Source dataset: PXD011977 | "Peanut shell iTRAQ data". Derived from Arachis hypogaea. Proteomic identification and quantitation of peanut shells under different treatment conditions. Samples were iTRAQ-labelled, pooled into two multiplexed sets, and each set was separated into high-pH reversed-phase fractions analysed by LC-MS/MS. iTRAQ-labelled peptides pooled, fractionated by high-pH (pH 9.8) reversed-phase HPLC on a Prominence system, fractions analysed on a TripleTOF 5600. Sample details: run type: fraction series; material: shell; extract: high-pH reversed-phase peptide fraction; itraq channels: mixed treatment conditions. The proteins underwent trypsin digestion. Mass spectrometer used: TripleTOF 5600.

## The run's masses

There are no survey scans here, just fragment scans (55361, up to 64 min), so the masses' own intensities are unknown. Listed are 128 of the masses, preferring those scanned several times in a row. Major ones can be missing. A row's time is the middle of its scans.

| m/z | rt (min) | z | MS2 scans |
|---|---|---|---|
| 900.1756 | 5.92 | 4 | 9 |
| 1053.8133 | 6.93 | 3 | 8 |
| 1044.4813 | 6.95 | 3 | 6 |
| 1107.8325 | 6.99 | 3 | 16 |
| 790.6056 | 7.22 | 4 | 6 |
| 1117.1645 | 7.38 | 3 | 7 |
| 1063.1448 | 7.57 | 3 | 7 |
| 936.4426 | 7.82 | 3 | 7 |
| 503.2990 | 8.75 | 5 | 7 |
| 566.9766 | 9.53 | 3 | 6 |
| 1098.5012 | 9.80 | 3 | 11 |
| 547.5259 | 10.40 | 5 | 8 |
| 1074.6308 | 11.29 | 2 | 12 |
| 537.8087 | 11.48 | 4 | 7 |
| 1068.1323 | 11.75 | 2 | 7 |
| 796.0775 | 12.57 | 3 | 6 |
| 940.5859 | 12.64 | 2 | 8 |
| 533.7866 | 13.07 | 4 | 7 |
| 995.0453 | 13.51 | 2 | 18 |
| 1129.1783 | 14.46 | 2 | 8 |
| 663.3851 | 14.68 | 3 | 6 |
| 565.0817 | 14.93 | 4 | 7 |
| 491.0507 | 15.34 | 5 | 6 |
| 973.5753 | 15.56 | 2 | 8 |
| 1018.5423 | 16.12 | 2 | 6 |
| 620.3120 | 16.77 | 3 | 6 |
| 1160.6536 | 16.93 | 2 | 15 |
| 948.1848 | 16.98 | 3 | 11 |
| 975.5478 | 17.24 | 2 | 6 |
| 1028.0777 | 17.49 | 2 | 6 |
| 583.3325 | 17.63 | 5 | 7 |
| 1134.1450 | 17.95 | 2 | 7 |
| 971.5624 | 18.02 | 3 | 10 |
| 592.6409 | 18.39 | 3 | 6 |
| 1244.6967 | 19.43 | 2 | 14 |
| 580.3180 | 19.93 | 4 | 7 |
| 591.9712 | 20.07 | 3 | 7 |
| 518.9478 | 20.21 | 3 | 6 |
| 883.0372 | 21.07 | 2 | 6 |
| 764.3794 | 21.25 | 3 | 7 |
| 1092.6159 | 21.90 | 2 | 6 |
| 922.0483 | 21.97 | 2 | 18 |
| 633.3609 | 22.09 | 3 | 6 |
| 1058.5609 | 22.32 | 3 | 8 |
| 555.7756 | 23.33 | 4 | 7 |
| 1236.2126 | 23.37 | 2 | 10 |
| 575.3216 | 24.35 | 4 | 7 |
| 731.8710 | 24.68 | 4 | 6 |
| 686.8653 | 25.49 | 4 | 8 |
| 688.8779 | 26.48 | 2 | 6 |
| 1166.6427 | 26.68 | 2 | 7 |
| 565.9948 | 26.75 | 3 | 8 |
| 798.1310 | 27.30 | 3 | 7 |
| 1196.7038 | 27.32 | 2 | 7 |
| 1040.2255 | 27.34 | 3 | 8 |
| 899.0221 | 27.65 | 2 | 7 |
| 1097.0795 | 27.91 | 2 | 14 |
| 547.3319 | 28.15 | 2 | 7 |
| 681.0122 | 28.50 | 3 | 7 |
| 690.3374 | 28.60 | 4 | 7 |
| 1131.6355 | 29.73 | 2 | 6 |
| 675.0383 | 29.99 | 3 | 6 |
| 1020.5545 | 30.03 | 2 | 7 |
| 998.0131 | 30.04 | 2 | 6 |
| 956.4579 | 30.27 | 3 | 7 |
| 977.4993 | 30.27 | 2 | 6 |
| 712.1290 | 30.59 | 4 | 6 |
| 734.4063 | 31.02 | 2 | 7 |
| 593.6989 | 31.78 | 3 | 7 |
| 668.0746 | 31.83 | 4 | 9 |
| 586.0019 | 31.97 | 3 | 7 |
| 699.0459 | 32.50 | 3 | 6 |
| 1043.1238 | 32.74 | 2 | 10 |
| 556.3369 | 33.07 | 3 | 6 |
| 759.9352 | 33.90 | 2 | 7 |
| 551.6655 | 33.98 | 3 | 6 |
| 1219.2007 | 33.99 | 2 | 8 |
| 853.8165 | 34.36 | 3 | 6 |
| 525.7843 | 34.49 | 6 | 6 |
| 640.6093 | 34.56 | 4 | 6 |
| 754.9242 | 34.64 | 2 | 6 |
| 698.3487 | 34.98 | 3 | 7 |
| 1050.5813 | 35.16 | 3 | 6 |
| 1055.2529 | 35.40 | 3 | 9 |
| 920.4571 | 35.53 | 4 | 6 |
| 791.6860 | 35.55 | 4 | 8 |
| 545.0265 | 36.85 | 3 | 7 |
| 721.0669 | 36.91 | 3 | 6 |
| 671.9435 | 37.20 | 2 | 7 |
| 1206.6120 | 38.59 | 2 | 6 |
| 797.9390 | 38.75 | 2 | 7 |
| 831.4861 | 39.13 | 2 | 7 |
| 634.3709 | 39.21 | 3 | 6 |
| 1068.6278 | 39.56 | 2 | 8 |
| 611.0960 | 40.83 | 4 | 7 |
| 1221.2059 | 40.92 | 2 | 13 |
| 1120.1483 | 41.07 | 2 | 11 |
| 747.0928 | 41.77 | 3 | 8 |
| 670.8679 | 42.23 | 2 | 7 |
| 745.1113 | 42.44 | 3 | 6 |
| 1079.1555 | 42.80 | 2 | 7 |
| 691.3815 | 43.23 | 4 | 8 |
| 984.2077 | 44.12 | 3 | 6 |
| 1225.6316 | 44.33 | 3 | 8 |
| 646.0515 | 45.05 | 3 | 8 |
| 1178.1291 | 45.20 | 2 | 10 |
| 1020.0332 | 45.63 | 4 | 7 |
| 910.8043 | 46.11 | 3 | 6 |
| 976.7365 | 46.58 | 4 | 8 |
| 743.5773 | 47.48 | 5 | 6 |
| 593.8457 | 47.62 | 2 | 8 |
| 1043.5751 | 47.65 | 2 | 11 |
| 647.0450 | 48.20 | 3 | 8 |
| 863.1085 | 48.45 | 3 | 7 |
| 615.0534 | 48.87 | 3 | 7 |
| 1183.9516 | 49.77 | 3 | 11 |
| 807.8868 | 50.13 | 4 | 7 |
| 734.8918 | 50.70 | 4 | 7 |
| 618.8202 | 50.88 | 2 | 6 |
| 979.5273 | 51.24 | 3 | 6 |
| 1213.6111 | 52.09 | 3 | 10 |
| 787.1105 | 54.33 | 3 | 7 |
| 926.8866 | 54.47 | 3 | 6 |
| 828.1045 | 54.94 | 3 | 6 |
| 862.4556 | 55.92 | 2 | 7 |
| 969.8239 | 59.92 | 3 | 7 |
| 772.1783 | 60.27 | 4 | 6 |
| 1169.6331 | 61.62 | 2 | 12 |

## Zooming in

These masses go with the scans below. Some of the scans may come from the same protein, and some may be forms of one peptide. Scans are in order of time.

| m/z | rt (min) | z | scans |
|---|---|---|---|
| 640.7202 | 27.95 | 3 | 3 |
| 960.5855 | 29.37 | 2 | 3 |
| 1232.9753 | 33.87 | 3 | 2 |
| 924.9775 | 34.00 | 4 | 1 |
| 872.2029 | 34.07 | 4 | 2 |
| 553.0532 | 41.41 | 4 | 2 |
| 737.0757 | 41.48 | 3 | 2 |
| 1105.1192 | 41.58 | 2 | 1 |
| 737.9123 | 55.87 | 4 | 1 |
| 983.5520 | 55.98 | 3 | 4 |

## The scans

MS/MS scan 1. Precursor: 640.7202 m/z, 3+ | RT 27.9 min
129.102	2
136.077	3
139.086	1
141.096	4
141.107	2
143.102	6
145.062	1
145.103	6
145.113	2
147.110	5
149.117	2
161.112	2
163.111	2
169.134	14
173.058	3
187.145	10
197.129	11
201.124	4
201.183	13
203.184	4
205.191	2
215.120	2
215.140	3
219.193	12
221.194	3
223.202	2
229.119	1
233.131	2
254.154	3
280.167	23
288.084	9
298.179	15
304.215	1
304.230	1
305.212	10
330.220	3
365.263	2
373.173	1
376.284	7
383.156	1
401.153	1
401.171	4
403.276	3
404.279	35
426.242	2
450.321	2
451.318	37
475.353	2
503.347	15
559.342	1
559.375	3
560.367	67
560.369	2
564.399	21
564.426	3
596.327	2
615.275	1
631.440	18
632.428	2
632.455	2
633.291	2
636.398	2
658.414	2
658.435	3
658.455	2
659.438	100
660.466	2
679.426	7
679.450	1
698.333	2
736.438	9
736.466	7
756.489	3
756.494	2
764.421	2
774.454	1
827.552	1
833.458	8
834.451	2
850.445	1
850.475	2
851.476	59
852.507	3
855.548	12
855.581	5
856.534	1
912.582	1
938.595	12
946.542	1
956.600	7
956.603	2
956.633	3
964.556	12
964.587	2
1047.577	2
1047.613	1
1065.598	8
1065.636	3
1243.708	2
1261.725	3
Peak annotations: 169.134 = int(VP-CO), 187.145 = int(TL-CO), 197.129 = int(VP), 201.124 = int(VT), 215.140 = int(TL), 229.119 = int(LN[Deamidated]), 305.212 = tag ion, 376.284 = a1+, 404.279 = b1+, 426.242 = y5++, 451.318 = y1+, 475.353 = a2+, 503.347 = b2+, 560.369 = b3+, 564.399 = y2+, 631.440 = a4+, 659.438 = b4+, 679.426 = y3+, 736.438 = y4+, 756.494 = b5+, 833.458 = y5-H2O+, 834.451 = y5-NH3+, 851.476 = y5+, 855.548 = b6+, 938.595 = b7-H2O+, 946.542 = y6-H2O+, 956.603 = b7+, 964.556 = y6+, 1065.598 = y7+, 1243.708 = y9-H2O+, 1261.725 = y9+
Match: [iTRAQ8plex]-VVGVPVTLN[Deamidated]GDLK[iTRAQ8plex]
Estimated confidence: 0.99

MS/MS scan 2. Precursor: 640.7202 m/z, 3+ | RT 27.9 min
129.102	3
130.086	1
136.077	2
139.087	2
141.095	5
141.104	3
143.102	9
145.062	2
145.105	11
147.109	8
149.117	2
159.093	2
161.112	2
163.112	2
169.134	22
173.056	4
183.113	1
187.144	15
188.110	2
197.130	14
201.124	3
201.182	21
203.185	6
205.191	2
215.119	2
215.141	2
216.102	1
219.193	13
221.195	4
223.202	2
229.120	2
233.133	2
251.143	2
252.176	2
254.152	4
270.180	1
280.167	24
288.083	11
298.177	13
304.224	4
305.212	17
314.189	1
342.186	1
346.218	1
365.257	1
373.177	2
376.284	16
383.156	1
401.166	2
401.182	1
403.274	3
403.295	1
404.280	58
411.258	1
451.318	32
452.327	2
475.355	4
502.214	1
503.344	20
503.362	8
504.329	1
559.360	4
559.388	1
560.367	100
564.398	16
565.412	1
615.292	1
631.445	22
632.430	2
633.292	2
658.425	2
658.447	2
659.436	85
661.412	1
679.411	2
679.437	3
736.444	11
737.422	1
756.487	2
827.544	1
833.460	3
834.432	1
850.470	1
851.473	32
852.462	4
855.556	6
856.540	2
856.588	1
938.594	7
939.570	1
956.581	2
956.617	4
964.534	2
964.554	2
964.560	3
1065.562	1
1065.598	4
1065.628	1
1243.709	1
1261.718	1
Same precursor as scan 1 and at about the same time. The peaks in common include scan 1's y1+, y2+, y3+, y4+, y5+, y6+, y7+ and y9+.
Peak annotations: 173.056 = int(N[Deamidated]G), 183.113 = int(VT-H2O), 201.124 = int(VT), 288.083 = int(N[Deamidated]GD), 298.177 = int(PVT), 305.212 = tag ion, 376.284 = a1+, 401.166 = int(LN[Deamidated]GD), 404.280 = b1+, 411.258 = int(PVTL), 451.318 = y1+, 475.355 = a2+, 503.344 = b2+, 560.367 = b3+, 564.398 = y2+, 631.445 = a4+, 659.436 = b4+, 661.412 = y3-H2O+, 679.437 = y3+, 736.444 = y4+, 756.487 = b5+, 833.460 = y5-H2O+, 834.432 = y5-NH3+, 851.473 = y5+, 855.556 = b6+, 938.594 = b7-H2O+, 956.617 = b7+, 964.560 = y6+, 1065.598 = y7+, 1243.709 = y9-H2O+, 1261.718 = y9+
Match: [iTRAQ8plex]-VVGVPVTLN[Deamidated]GDLK[iTRAQ8plex]
Estimated confidence: 0.99

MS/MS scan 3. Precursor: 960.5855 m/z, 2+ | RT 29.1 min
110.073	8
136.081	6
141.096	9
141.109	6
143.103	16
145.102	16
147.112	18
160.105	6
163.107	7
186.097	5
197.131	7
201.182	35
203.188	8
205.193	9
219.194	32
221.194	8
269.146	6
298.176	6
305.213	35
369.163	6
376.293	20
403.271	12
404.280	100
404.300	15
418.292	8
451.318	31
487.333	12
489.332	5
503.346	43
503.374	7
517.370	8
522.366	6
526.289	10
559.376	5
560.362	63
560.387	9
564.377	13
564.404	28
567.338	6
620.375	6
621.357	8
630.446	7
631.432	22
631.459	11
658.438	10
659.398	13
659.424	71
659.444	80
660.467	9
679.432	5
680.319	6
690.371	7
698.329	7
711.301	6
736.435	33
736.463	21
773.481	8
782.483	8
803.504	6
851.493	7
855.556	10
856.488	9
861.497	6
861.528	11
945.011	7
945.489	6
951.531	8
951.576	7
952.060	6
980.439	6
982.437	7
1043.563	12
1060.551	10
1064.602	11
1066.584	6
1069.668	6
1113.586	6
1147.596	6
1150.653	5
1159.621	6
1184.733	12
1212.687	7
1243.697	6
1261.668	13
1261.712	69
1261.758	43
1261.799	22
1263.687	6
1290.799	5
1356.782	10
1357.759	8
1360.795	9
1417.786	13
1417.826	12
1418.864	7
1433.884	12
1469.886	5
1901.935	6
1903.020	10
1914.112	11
The same neutral mass as scan 1, in a different charge state. Shared peaks include scan 1's b3+, b4+, b6+, y1+, y2+, y3+, y5+ and y9+.
Peak annotations: 298.176 = int(PVT), 305.213 = tag ion, 376.293 = a1+, 404.280 = b1+, 451.318 = y1+, 503.346 = b2+, 526.289 = int(PVTLN[Deamidated]), 560.362 = b3+, 564.404 = y2+, 659.444 = b4+, 679.432 = y3+, 736.463 = y4+, 851.493 = y5+, 855.556 = b6+, 951.576 = p-H2O++, 952.060 = p-NH3++, 1184.733 = b9+, 1243.697 = y9-H2O+, 1261.712 = y9+, 1356.782 = b11+, 1360.795 = y10+, 1417.826 = y11+
Match: [iTRAQ8plex]-VVGVPVTLN[Deamidated]GDLK[iTRAQ8plex]
Estimated confidence: 0.99

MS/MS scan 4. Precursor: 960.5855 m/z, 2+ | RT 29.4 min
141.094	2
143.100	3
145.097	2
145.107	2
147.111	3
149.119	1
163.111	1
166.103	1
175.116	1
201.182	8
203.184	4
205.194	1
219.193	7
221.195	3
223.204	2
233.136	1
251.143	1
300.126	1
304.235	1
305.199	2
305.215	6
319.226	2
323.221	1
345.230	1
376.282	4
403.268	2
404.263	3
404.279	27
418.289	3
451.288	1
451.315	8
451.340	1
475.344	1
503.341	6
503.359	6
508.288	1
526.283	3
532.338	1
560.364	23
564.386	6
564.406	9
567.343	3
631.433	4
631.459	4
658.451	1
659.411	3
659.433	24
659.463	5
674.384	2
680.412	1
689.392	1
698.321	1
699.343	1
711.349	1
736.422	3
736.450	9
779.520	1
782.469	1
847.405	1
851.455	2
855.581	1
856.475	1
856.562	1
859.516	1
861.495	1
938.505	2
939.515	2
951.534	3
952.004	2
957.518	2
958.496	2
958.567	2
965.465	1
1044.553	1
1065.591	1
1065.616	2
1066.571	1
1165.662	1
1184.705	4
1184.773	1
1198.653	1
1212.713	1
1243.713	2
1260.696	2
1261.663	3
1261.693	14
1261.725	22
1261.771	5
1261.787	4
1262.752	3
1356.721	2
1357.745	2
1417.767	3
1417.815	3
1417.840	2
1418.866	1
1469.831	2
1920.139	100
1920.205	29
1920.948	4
The same precursor as scan 3 and at about the same time. Recurring here: that scan's b2+, b3+, b4+, y1+, y2+, y4+, y9+ and y11+.
Peak annotations: 376.282 = a1+, 404.279 = b1+, 451.315 = y1+, 475.344 = a2+, 503.341 = b2+, 526.283 = int(PVTLN[Deamidated]), 560.364 = b3+, 564.406 = y2+, 659.433 = b4+, 736.450 = y4+, 1065.616 = y7+, 1184.705 = b9+, 1243.713 = y9-H2O+, 1261.725 = y9+, 1417.815 = y11+, 1469.831 = b12+, 1920.139 = p+
Match: [iTRAQ8plex]-VVGVPVTLN[Deamidated]GDLK[iTRAQ8plex]
Estimated confidence: 0.95

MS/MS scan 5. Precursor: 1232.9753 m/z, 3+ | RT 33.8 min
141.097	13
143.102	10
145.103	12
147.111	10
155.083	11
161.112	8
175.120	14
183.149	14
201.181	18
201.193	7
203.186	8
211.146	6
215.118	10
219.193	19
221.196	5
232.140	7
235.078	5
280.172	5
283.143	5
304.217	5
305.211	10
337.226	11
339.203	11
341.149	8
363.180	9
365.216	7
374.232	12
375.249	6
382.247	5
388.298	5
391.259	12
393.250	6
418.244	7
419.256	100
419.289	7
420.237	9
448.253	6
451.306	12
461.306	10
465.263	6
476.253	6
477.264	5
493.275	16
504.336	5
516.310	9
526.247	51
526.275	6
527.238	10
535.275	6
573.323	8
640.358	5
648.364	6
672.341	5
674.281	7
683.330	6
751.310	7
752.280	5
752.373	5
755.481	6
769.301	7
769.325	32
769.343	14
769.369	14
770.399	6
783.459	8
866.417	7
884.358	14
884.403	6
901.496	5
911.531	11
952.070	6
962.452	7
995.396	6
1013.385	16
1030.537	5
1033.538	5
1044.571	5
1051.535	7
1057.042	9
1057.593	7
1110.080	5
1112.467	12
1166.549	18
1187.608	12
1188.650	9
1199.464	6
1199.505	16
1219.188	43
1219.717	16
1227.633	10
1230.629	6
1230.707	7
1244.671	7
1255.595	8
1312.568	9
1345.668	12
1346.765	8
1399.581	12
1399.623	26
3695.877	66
Peak annotations: 175.120 = y1+, 215.118 = y2-NH3+, 232.140 = y2+, 283.143 = int(GPGA), 305.211 = tag ion, 339.203 = int(PLQ), 363.180 = y3+, 365.216 = int(PGPL), 391.259 = a1+, 419.256 = b1+, 493.275 = int(PGPLQ), 516.310 = b2+, 526.247 = y4+, 573.323 = b3+, 751.310 = y6-H2O+, 769.325 = y6+, 783.459 = b5+, 884.358 = y7+, 911.531 = b6+, 995.396 = y8-H2O+, 1013.385 = y8+, 1044.571 = b15++, 1057.042 = y16++, 1112.467 = y9+, 1199.505 = y10+, 1227.633 = b9-NH3+, 1244.671 = b9+, 1312.568 = y11+, 1399.623 = y12+
Match: [iTRAQ8plex]-NPGPLQFEGPGADAK[iTRAQ8plex]PISLSVEDQDYMGR
Estimated confidence: 0.99

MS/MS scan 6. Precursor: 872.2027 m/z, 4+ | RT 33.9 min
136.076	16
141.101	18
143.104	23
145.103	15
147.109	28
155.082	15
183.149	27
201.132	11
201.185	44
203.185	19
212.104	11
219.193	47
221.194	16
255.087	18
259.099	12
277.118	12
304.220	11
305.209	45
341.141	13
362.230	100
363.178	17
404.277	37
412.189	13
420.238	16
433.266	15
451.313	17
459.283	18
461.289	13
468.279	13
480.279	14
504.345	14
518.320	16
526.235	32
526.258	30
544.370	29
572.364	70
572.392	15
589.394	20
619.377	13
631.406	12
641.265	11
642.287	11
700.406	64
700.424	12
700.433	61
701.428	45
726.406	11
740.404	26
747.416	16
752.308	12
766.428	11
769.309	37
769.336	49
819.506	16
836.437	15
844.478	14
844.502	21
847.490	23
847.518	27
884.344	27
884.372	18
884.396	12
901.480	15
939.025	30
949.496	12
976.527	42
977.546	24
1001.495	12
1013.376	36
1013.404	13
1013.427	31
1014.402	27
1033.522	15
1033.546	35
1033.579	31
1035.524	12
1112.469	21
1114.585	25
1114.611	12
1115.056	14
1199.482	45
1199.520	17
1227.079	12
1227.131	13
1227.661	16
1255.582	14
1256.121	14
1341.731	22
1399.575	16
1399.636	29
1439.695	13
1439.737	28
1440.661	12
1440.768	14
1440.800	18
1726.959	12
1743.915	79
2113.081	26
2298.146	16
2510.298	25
Compared with scan 5, the neutral mass is about 211.12 Da lighter. The peaks in common include scan 5's y3+, y4+, y6+, y7+, y8+, y9+, y10+ and y12+. Moved by the same mass, divided by the ion's charge: that scan's b9+ to 1033.546 (b7+ here), b15++ to 939.025 (b13++ here).
Peak annotations: 136.076 = imm(Y), 305.209 = tag ion, 341.141 = int(EGPG), 362.230 = b1+, 363.178 = y3+, 459.283 = b2+, 526.235 = y4+, 544.370 = a3+, 572.364 = b3+, 641.265 = y5+, 700.433 = b4+, 752.308 = y6-NH3+, 769.336 = y6+, 844.478 = int(PGADAK[iTRAQ8plex]), 847.490 = b5+, 884.344 = y7+, 939.025 = b13++, 976.527 = b6+, 1013.404 = y8+, 1033.546 = b7+, 1112.469 = y9+, 1199.482 = y10+, 1227.131 = y20++, 1399.636 = y12+, 2113.081 = y16+, 2510.298 = y21+
Match: [iTRAQ8plex]-GPLQFEGPGADAK[iTRAQ8plex]PISLSVEDQDYMGR
Estimated confidence: 0.99

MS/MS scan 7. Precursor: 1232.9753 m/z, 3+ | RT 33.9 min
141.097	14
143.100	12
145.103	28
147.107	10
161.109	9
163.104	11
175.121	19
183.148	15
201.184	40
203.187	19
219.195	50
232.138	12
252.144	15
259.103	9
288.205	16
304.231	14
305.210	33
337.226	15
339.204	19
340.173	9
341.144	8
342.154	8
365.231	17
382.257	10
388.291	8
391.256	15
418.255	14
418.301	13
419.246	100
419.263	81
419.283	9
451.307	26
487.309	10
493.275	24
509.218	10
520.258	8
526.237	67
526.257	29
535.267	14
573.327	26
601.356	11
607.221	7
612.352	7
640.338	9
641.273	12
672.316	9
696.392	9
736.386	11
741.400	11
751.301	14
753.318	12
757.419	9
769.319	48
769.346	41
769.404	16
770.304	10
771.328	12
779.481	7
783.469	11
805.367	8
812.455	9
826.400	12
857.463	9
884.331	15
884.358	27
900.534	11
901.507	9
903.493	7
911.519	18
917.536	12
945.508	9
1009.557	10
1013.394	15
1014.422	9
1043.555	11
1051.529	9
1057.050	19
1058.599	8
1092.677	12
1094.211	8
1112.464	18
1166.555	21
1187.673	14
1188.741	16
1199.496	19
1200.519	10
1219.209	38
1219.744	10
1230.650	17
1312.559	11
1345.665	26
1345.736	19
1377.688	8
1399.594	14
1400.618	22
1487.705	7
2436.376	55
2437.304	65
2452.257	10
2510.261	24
The same precursor as scan 5 and at about the same time. The peaks in common include that scan's y6+, y7+, y8+, y9+, y10+, y11+, y12+ and y16++.
Peak annotations: 175.121 = y1+, 232.138 = y2+, 305.210 = tag ion, 339.204 = int(PLQ), 341.144 = int(EGPG), 391.256 = a1+, 419.263 = b1+, 493.275 = int(PGPLQ), 509.218 = y4-NH3+, 526.237 = y4+, 573.327 = b3+, 641.273 = y5+, 769.319 = y6+, 783.469 = b5+, 805.367 = y14++, 884.358 = y7+, 911.519 = b6+, 1013.394 = y8+, 1057.050 = y16++, 1058.599 = b7+, 1112.464 = y9+, 1199.496 = y10+, 1312.559 = y11+, 1399.594 = y12+, 2510.261 = y21+
Match: [iTRAQ8plex]-NPGPLQFEGPGADAK[iTRAQ8plex]PISLSVEDQDYMGR
Estimated confidence: 0.99

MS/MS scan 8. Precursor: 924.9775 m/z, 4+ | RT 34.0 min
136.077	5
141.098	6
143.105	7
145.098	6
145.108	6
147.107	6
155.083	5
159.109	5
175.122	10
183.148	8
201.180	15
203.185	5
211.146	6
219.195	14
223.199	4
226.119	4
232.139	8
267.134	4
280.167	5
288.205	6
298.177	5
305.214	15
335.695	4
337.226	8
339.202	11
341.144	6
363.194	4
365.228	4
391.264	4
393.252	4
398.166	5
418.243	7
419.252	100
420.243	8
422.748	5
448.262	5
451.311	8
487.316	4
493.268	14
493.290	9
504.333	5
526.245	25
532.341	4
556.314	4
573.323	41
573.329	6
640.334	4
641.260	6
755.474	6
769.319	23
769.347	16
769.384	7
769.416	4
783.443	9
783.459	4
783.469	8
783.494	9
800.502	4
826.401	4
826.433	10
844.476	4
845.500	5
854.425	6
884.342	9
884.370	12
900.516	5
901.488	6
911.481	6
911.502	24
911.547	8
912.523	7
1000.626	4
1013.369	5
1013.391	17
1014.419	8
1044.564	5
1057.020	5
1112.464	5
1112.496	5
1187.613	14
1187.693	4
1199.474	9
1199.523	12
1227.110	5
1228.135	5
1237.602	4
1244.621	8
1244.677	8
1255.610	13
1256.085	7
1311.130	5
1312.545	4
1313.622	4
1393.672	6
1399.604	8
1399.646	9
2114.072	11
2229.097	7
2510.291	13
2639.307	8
Same neutral mass as scan 5, at another charge and at about the same time. Shared peaks include that scan's y2+, y4+, y6+, y7+, y8+, y9+, y10+ and y12+.
Peak annotations: 136.077 = imm(Y), 175.122 = y1+, 226.119 = int(PGA), 232.139 = y2+, 280.167 = int(PIS-H2O), 298.177 = int(PIS), 339.202 = int(PLQ), 341.144 = int(EGPG), 391.264 = a1+, 419.252 = b1+, 526.245 = y4+, 556.314 = b3-NH3+, 573.329 = b3+, 641.260 = y5+, 769.319 = y6+, 783.469 = b5+, 844.476 = int(PGADAK[iTRAQ8plex]), 884.370 = y7+, 1013.391 = y8+, 1044.564 = b15++, 1112.464 = y9+, 1187.613 = b8+, 1199.523 = y10+, 1227.110 = y20++, 1244.677 = b9+, 1255.610 = y21++, 1311.130 = y22-H2O++, 1393.672 = y23++, 1399.604 = y12+, 2510.291 = y21+, 2639.307 = y22+
Match: [iTRAQ8plex]-NPGPLQFEGPGADAK[iTRAQ8plex]PISLSVEDQDYMGR
Estimated confidence: 0.99

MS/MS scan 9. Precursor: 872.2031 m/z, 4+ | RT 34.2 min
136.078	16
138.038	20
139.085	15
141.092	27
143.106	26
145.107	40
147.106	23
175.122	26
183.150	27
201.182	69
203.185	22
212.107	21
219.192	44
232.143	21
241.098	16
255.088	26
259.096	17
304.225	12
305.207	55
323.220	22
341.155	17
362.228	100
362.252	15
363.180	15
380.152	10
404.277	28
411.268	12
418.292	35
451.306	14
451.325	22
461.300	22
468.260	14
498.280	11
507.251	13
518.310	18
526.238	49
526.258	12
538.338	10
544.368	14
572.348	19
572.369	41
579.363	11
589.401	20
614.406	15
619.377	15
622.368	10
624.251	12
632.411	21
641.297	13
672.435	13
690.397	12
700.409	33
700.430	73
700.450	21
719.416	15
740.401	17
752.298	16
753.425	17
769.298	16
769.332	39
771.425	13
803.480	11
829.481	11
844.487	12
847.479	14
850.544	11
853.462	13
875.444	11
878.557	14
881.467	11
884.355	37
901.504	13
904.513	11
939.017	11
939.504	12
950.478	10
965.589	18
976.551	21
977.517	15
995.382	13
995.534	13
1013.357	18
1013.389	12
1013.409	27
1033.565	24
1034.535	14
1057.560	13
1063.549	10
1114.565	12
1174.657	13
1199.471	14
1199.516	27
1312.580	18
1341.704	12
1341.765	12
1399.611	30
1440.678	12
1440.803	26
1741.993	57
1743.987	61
Same precursor as scan 6 and at about the same time. Shared peaks include scan 6's b7+, b13++, y3+, y4+, y6+, y7+, y8+ and y12+.
Peak annotations: 136.078 = imm(Y), 175.122 = y1+, 232.143 = y2+, 362.228 = b1+, 363.180 = y3+, 526.238 = y4+, 544.368 = a3+, 572.369 = b3+, 624.251 = y5-NH3+, 672.435 = a4+, 700.430 = b4+, 752.298 = y6-NH3+, 769.332 = y6+, 829.481 = b5-H2O+, 884.355 = y7+, 939.017 = b13++, 976.551 = b6+, 995.382 = y8-H2O+, 1013.389 = y8+, 1033.565 = b7+, 1114.565 = y17++, 1199.516 = y10+, 1312.580 = y11+, 1399.611 = y12+
Match: [iTRAQ8plex]-GPLQFEGPGADAK[iTRAQ8plex]PISLSVEDQDYMGR
Estimated confidence: 0.99

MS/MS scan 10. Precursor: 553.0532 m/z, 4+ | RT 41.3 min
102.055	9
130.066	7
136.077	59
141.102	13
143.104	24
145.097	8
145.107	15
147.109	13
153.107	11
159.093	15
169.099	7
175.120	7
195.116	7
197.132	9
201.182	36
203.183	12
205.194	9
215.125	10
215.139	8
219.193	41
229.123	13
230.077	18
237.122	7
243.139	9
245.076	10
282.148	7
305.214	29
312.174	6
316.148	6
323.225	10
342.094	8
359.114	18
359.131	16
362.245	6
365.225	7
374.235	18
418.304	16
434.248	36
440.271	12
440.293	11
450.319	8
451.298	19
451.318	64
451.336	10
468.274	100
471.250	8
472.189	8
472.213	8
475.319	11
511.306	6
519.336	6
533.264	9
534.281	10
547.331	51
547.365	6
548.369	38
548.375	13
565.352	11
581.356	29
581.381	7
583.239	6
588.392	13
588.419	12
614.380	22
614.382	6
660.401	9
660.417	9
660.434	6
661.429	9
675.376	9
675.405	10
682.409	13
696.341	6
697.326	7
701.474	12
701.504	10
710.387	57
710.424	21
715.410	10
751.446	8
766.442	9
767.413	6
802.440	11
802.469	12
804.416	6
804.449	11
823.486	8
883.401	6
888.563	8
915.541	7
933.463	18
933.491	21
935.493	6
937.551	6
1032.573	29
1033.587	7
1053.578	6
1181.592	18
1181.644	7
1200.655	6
Peak annotations: 102.055 = imm(E), 136.077 = imm(Y), 305.214 = tag ion, 451.318 = y1+, 468.274 = b1+, 581.356 = b2+, 614.382 = y2+, 682.409 = a3+, 802.469 = y4+, 823.486 = b4+, 915.541 = y5+, 1181.592 = b7+
Match: [iTRAQ8plex]-YLEINDEILSTYK[iTRAQ8plex]
Estimated confidence: 0.99

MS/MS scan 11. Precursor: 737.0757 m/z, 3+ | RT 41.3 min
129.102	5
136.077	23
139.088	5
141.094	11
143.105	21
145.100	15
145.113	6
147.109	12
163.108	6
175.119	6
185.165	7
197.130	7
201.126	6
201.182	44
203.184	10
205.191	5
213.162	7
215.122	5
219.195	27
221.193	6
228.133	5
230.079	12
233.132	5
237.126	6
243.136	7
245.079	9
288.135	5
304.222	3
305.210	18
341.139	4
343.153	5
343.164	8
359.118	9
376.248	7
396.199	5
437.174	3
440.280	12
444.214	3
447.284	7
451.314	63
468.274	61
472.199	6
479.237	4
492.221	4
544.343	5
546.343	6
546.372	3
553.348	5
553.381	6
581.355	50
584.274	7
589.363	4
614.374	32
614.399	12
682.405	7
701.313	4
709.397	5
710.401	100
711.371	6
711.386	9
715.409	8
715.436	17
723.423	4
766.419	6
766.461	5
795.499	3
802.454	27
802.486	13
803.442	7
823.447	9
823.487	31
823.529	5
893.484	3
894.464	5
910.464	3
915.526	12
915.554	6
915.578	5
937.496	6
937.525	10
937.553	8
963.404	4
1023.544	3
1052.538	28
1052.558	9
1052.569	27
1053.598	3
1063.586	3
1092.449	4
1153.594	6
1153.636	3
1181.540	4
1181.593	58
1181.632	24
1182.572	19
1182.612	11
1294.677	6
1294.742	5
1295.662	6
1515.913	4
Same neutral mass as scan 10, in a different charge state and at about the same time. Shared peaks include that scan's b1+, b2+, b4+, b7+, y1+, y2+, y4+ and y5+.
Peak annotations: 136.077 = imm(Y), 228.133 = int(IN), 305.210 = tag ion, 359.118 = int(NDE), 440.280 = a1+, 451.314 = y1+, 468.274 = b1+, 472.199 = int(EIND), 581.355 = b2+, 614.374 = y2+, 682.405 = a3+, 710.401 = b3+, 715.436 = y3+, 802.454 = y4+, 823.487 = b4+, 915.554 = y5+, 937.525 = b5+, 1052.558 = b6+, 1153.594 = a7+, 1181.593 = b7+, 1294.677 = b8+
Match: [iTRAQ8plex]-YLEINDEILSTYK[iTRAQ8plex]
Estimated confidence: 0.99

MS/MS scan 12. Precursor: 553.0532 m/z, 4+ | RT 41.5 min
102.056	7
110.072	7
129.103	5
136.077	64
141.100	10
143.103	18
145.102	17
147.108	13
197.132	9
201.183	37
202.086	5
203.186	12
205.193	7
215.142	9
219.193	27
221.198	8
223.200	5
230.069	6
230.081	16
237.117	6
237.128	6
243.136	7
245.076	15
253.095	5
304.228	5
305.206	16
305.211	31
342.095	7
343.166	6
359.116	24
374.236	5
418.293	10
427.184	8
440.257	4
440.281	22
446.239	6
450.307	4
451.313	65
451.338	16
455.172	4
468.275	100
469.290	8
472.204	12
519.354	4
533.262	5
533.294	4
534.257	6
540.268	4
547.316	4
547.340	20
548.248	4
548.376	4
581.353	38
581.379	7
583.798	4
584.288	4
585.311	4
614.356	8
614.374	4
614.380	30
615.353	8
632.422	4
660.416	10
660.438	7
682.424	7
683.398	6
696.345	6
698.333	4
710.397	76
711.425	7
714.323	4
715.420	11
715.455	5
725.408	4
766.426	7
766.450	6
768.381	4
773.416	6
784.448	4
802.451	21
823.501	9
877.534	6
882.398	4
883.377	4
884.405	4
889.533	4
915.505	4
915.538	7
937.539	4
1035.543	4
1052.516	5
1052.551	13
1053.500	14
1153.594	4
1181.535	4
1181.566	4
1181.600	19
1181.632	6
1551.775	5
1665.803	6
Same precursor as scan 10 and at about the same time. Recurring here: scan 10's b1+, b2+, b4+, b7+, y1+, y2+, y4+ and y5+.
Peak annotations: 136.077 = imm(Y), 245.076 = int(DE), 305.211 = tag ion, 359.116 = int(NDE), 440.281 = a1+, 451.313 = y1+, 468.275 = b1+, 581.353 = b2+, 614.380 = y2+, 710.397 = b3+, 715.420 = y3+, 784.448 = y4-H2O+, 802.451 = y4+, 823.501 = b4+, 915.538 = y5+, 937.539 = b5+, 1035.543 = b6-NH3+, 1052.551 = b6+, 1153.594 = a7+, 1181.600 = b7+
Match: [iTRAQ8plex]-YLEINDEILSTYK[iTRAQ8plex]
Estimated confidence: 0.99

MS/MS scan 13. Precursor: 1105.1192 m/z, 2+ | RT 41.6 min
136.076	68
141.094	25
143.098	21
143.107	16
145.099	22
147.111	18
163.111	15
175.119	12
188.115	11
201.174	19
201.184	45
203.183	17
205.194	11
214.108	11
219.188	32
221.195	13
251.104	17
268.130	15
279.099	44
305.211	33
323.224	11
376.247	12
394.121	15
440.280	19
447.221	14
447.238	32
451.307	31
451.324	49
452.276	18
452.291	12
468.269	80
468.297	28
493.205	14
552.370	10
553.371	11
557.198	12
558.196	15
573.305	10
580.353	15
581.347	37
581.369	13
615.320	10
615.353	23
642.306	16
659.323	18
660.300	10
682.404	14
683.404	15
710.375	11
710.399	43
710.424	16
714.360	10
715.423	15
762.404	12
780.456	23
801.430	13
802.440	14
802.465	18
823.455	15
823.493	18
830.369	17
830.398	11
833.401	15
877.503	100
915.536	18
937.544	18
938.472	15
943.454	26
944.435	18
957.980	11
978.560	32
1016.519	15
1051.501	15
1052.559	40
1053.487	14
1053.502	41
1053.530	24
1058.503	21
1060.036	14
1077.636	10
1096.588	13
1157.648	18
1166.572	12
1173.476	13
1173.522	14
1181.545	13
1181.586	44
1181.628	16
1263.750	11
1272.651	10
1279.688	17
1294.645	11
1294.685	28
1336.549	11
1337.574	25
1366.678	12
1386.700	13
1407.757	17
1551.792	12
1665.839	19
The same neutral mass as scan 11, in a different charge state and at about the same time. Recurring here: that scan's b5+, b6+, b7+, b8+, y1+, y3+, y4+ and y5+.
Peak annotations: 136.076 = imm(Y), 305.211 = tag ion, 440.280 = a1+, 451.324 = y1+, 468.269 = b1+, 553.371 = a2+, 581.369 = b2+, 682.404 = a3+, 710.399 = b3+, 715.423 = y3+, 802.465 = y4+, 823.493 = b4+, 915.536 = y5+, 937.544 = b5+, 1052.559 = b6+, 1096.588 = p-NH3++, 1181.586 = b7+, 1294.685 = b8+, 1407.757 = b9+
Match: [iTRAQ8plex]-YLEINDEILSTYK[iTRAQ8plex]
Estimated confidence: 0.99

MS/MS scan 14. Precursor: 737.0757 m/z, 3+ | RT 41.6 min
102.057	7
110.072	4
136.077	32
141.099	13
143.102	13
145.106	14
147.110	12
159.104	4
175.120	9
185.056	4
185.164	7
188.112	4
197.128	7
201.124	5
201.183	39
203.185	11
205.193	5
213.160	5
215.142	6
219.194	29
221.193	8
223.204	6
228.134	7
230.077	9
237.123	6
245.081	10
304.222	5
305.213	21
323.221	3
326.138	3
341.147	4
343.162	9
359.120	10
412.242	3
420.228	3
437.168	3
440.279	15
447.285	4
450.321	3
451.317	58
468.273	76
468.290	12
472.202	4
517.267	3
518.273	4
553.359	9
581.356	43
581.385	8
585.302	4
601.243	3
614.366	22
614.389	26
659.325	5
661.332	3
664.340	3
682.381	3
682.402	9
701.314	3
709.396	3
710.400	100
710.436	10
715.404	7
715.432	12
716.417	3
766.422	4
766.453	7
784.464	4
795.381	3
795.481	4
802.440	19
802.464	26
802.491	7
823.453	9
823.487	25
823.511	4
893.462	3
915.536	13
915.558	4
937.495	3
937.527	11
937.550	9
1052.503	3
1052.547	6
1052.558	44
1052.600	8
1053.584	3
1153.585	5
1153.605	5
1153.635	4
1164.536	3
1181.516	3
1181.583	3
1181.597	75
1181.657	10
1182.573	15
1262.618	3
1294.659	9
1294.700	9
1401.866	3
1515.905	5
Same precursor as scan 11 and at about the same time. Shared peaks include scan 11's b5+, b6+, b7+, b8+, y1+, y3+, y4+ and y5+.
Peak annotations: 136.077 = imm(Y), 201.124 = int(LS), 228.134 = int(IN), 230.077 = int(ND), 305.213 = tag ion, 343.162 = int(IND), 359.120 = int(NDE), 440.279 = a1+, 451.317 = y1+, 468.273 = b1+, 472.202 = int(EIND), 553.359 = a2+, 581.356 = b2+, 614.389 = y2+, 682.402 = a3+, 710.400 = b3+, 715.432 = y3+, 784.464 = y4-H2O+, 802.464 = y4+, 823.487 = b4+, 915.536 = y5+, 937.527 = b5+, 1052.558 = b6+, 1153.605 = a7+, 1181.597 = b7+, 1294.700 = b8+
Match: [iTRAQ8plex]-YLEINDEILSTYK[iTRAQ8plex]
Estimated confidence: 0.99

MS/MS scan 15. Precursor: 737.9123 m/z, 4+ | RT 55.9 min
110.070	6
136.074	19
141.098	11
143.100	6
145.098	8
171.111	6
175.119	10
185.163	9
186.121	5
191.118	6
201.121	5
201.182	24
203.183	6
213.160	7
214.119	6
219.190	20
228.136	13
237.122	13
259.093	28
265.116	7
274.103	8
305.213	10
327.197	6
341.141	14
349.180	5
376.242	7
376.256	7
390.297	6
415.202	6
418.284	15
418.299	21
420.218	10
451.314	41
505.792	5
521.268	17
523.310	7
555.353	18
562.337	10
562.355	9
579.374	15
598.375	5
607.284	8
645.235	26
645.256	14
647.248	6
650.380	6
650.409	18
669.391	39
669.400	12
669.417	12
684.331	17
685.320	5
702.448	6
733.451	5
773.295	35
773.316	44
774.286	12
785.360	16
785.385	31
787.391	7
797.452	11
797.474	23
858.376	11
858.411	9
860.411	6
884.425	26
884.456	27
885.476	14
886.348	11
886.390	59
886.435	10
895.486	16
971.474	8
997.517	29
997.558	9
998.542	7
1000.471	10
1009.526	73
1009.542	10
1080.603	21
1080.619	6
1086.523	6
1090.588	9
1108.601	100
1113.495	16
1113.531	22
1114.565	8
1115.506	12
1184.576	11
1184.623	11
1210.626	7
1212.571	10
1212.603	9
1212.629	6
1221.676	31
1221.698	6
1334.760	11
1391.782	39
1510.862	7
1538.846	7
Peak annotations: 110.070 = imm(H), 274.103 = int(GSE), 305.213 = tag ion, 341.141 = int(NPE), 390.297 = a1+, 418.299 = b1+, 451.314 = y1+, 555.353 = b2+, 562.355 = y2-NH3+, 579.374 = y2+, 650.409 = y3+, 669.400 = b3+, 797.474 = y4+, 895.486 = b5+, 1009.542 = b6+, 1080.603 = a7+, 1090.588 = b7-H2O+, 1108.601 = b7+, 1221.698 = b8+, 1334.760 = b9+, 1391.782 = b10+, 1510.862 = a11+, 1538.846 = b11+
Match: [iTRAQ8plex]-IHNPENVLLGFLGGSEGLFAQK[iTRAQ8plex]
Estimated confidence: 0.99

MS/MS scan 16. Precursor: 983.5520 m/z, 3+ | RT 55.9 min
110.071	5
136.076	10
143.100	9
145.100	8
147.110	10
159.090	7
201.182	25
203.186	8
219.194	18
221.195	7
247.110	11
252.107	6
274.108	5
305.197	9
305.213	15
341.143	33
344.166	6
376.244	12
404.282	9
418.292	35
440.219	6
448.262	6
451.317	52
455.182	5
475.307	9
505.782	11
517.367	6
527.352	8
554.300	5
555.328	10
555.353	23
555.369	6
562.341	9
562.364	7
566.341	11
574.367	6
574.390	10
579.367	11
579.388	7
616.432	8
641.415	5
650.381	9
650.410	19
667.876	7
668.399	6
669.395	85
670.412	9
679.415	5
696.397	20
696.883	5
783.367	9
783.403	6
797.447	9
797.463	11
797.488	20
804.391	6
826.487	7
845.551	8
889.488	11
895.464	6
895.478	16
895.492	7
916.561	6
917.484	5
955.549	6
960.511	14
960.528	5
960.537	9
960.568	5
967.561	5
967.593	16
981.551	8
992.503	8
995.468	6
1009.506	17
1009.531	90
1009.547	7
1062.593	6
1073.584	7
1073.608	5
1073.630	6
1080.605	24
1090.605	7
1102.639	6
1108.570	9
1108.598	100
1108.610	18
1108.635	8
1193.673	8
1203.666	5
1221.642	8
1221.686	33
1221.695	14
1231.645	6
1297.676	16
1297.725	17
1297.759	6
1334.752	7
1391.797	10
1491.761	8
The same neutral mass as scan 15, at another charge and at about the same time. Shared peaks include scan 15's b7+, b8+, b9+, b10+, y1+, y2+, y3+ and y4+.
Peak annotations: 110.071 = imm(H), 252.107 = int(HN), 305.213 = tag ion, 341.143 = int(NPE), 418.292 = b1+, 451.317 = y1+, 527.352 = a2+, 555.353 = b2+, 562.341 = y2-NH3+, 579.367 = y2+, 641.415 = a3+, 650.410 = y3+, 669.395 = b3+, 696.397 = b10++, 696.883 = y11-H2O++, 797.488 = y4+, 826.487 = b12++, 895.492 = b5+, 967.593 = y6+, 992.503 = b6-NH3+, 1009.531 = b6+, 1080.605 = a7+, 1090.605 = b7-H2O+, 1108.610 = b7+, 1203.666 = b8-H2O+, 1221.686 = b8+, 1297.725 = y10+, 1334.752 = b9+, 1391.797 = b10+
Match: [iTRAQ8plex]-IHNPENVLLGFLGGSEGLFAQK[iTRAQ8plex]
Estimated confidence: 0.99

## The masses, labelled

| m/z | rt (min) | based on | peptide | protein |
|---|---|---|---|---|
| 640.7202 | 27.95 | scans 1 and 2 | [iTRAQ8plex]-VVGVPVTLN[Deamidated]GDLK[iTRAQ8plex] | PFP-ALPHA |
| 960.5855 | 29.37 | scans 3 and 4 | [iTRAQ8plex]-VVGVPVTLN[Deamidated]GDLK[iTRAQ8plex] | PFP-ALPHA |
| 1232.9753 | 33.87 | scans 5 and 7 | [iTRAQ8plex]-NPGPLQFEGPGADAK[iTRAQ8plex]PISLSVEDQDYMGR | PFP-ALPHA |
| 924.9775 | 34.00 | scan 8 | [iTRAQ8plex]-NPGPLQFEGPGADAK[iTRAQ8plex]PISLSVEDQDYMGR | PFP-ALPHA |
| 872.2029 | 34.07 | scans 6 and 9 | [iTRAQ8plex]-GPLQFEGPGADAK[iTRAQ8plex]PISLSVEDQDYMGR | PFP-ALPHA |
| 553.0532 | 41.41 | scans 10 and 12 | [iTRAQ8plex]-YLEINDEILSTYK[iTRAQ8plex] | a variant or close relative of PFP-ALPHA |
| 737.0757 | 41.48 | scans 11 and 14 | [iTRAQ8plex]-YLEINDEILSTYK[iTRAQ8plex] | a variant or close relative of PFP-ALPHA |
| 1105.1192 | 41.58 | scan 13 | [iTRAQ8plex]-YLEINDEILSTYK[iTRAQ8plex] | a variant or close relative of PFP-ALPHA |
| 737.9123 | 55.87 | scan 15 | [iTRAQ8plex]-IHNPENVLLGFLGGSEGLFAQK[iTRAQ8plex] | PFP-ALPHA |
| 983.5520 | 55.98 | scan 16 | [iTRAQ8plex]-IHNPENVLLGFLGGSEGLFAQK[iTRAQ8plex] | PFP-ALPHA |

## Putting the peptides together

- Scans 1, 2, 3, 4, 5, 6, 7, 8, 9, 10, 11, 12, 13, 14, 15 and 16: 5 peptides of Pyrophosphate--fructose 6-phosphate 1-phosphotransferase subunit alpha (PFP-ALPHA, A0A444XAW9) or of its close relatives.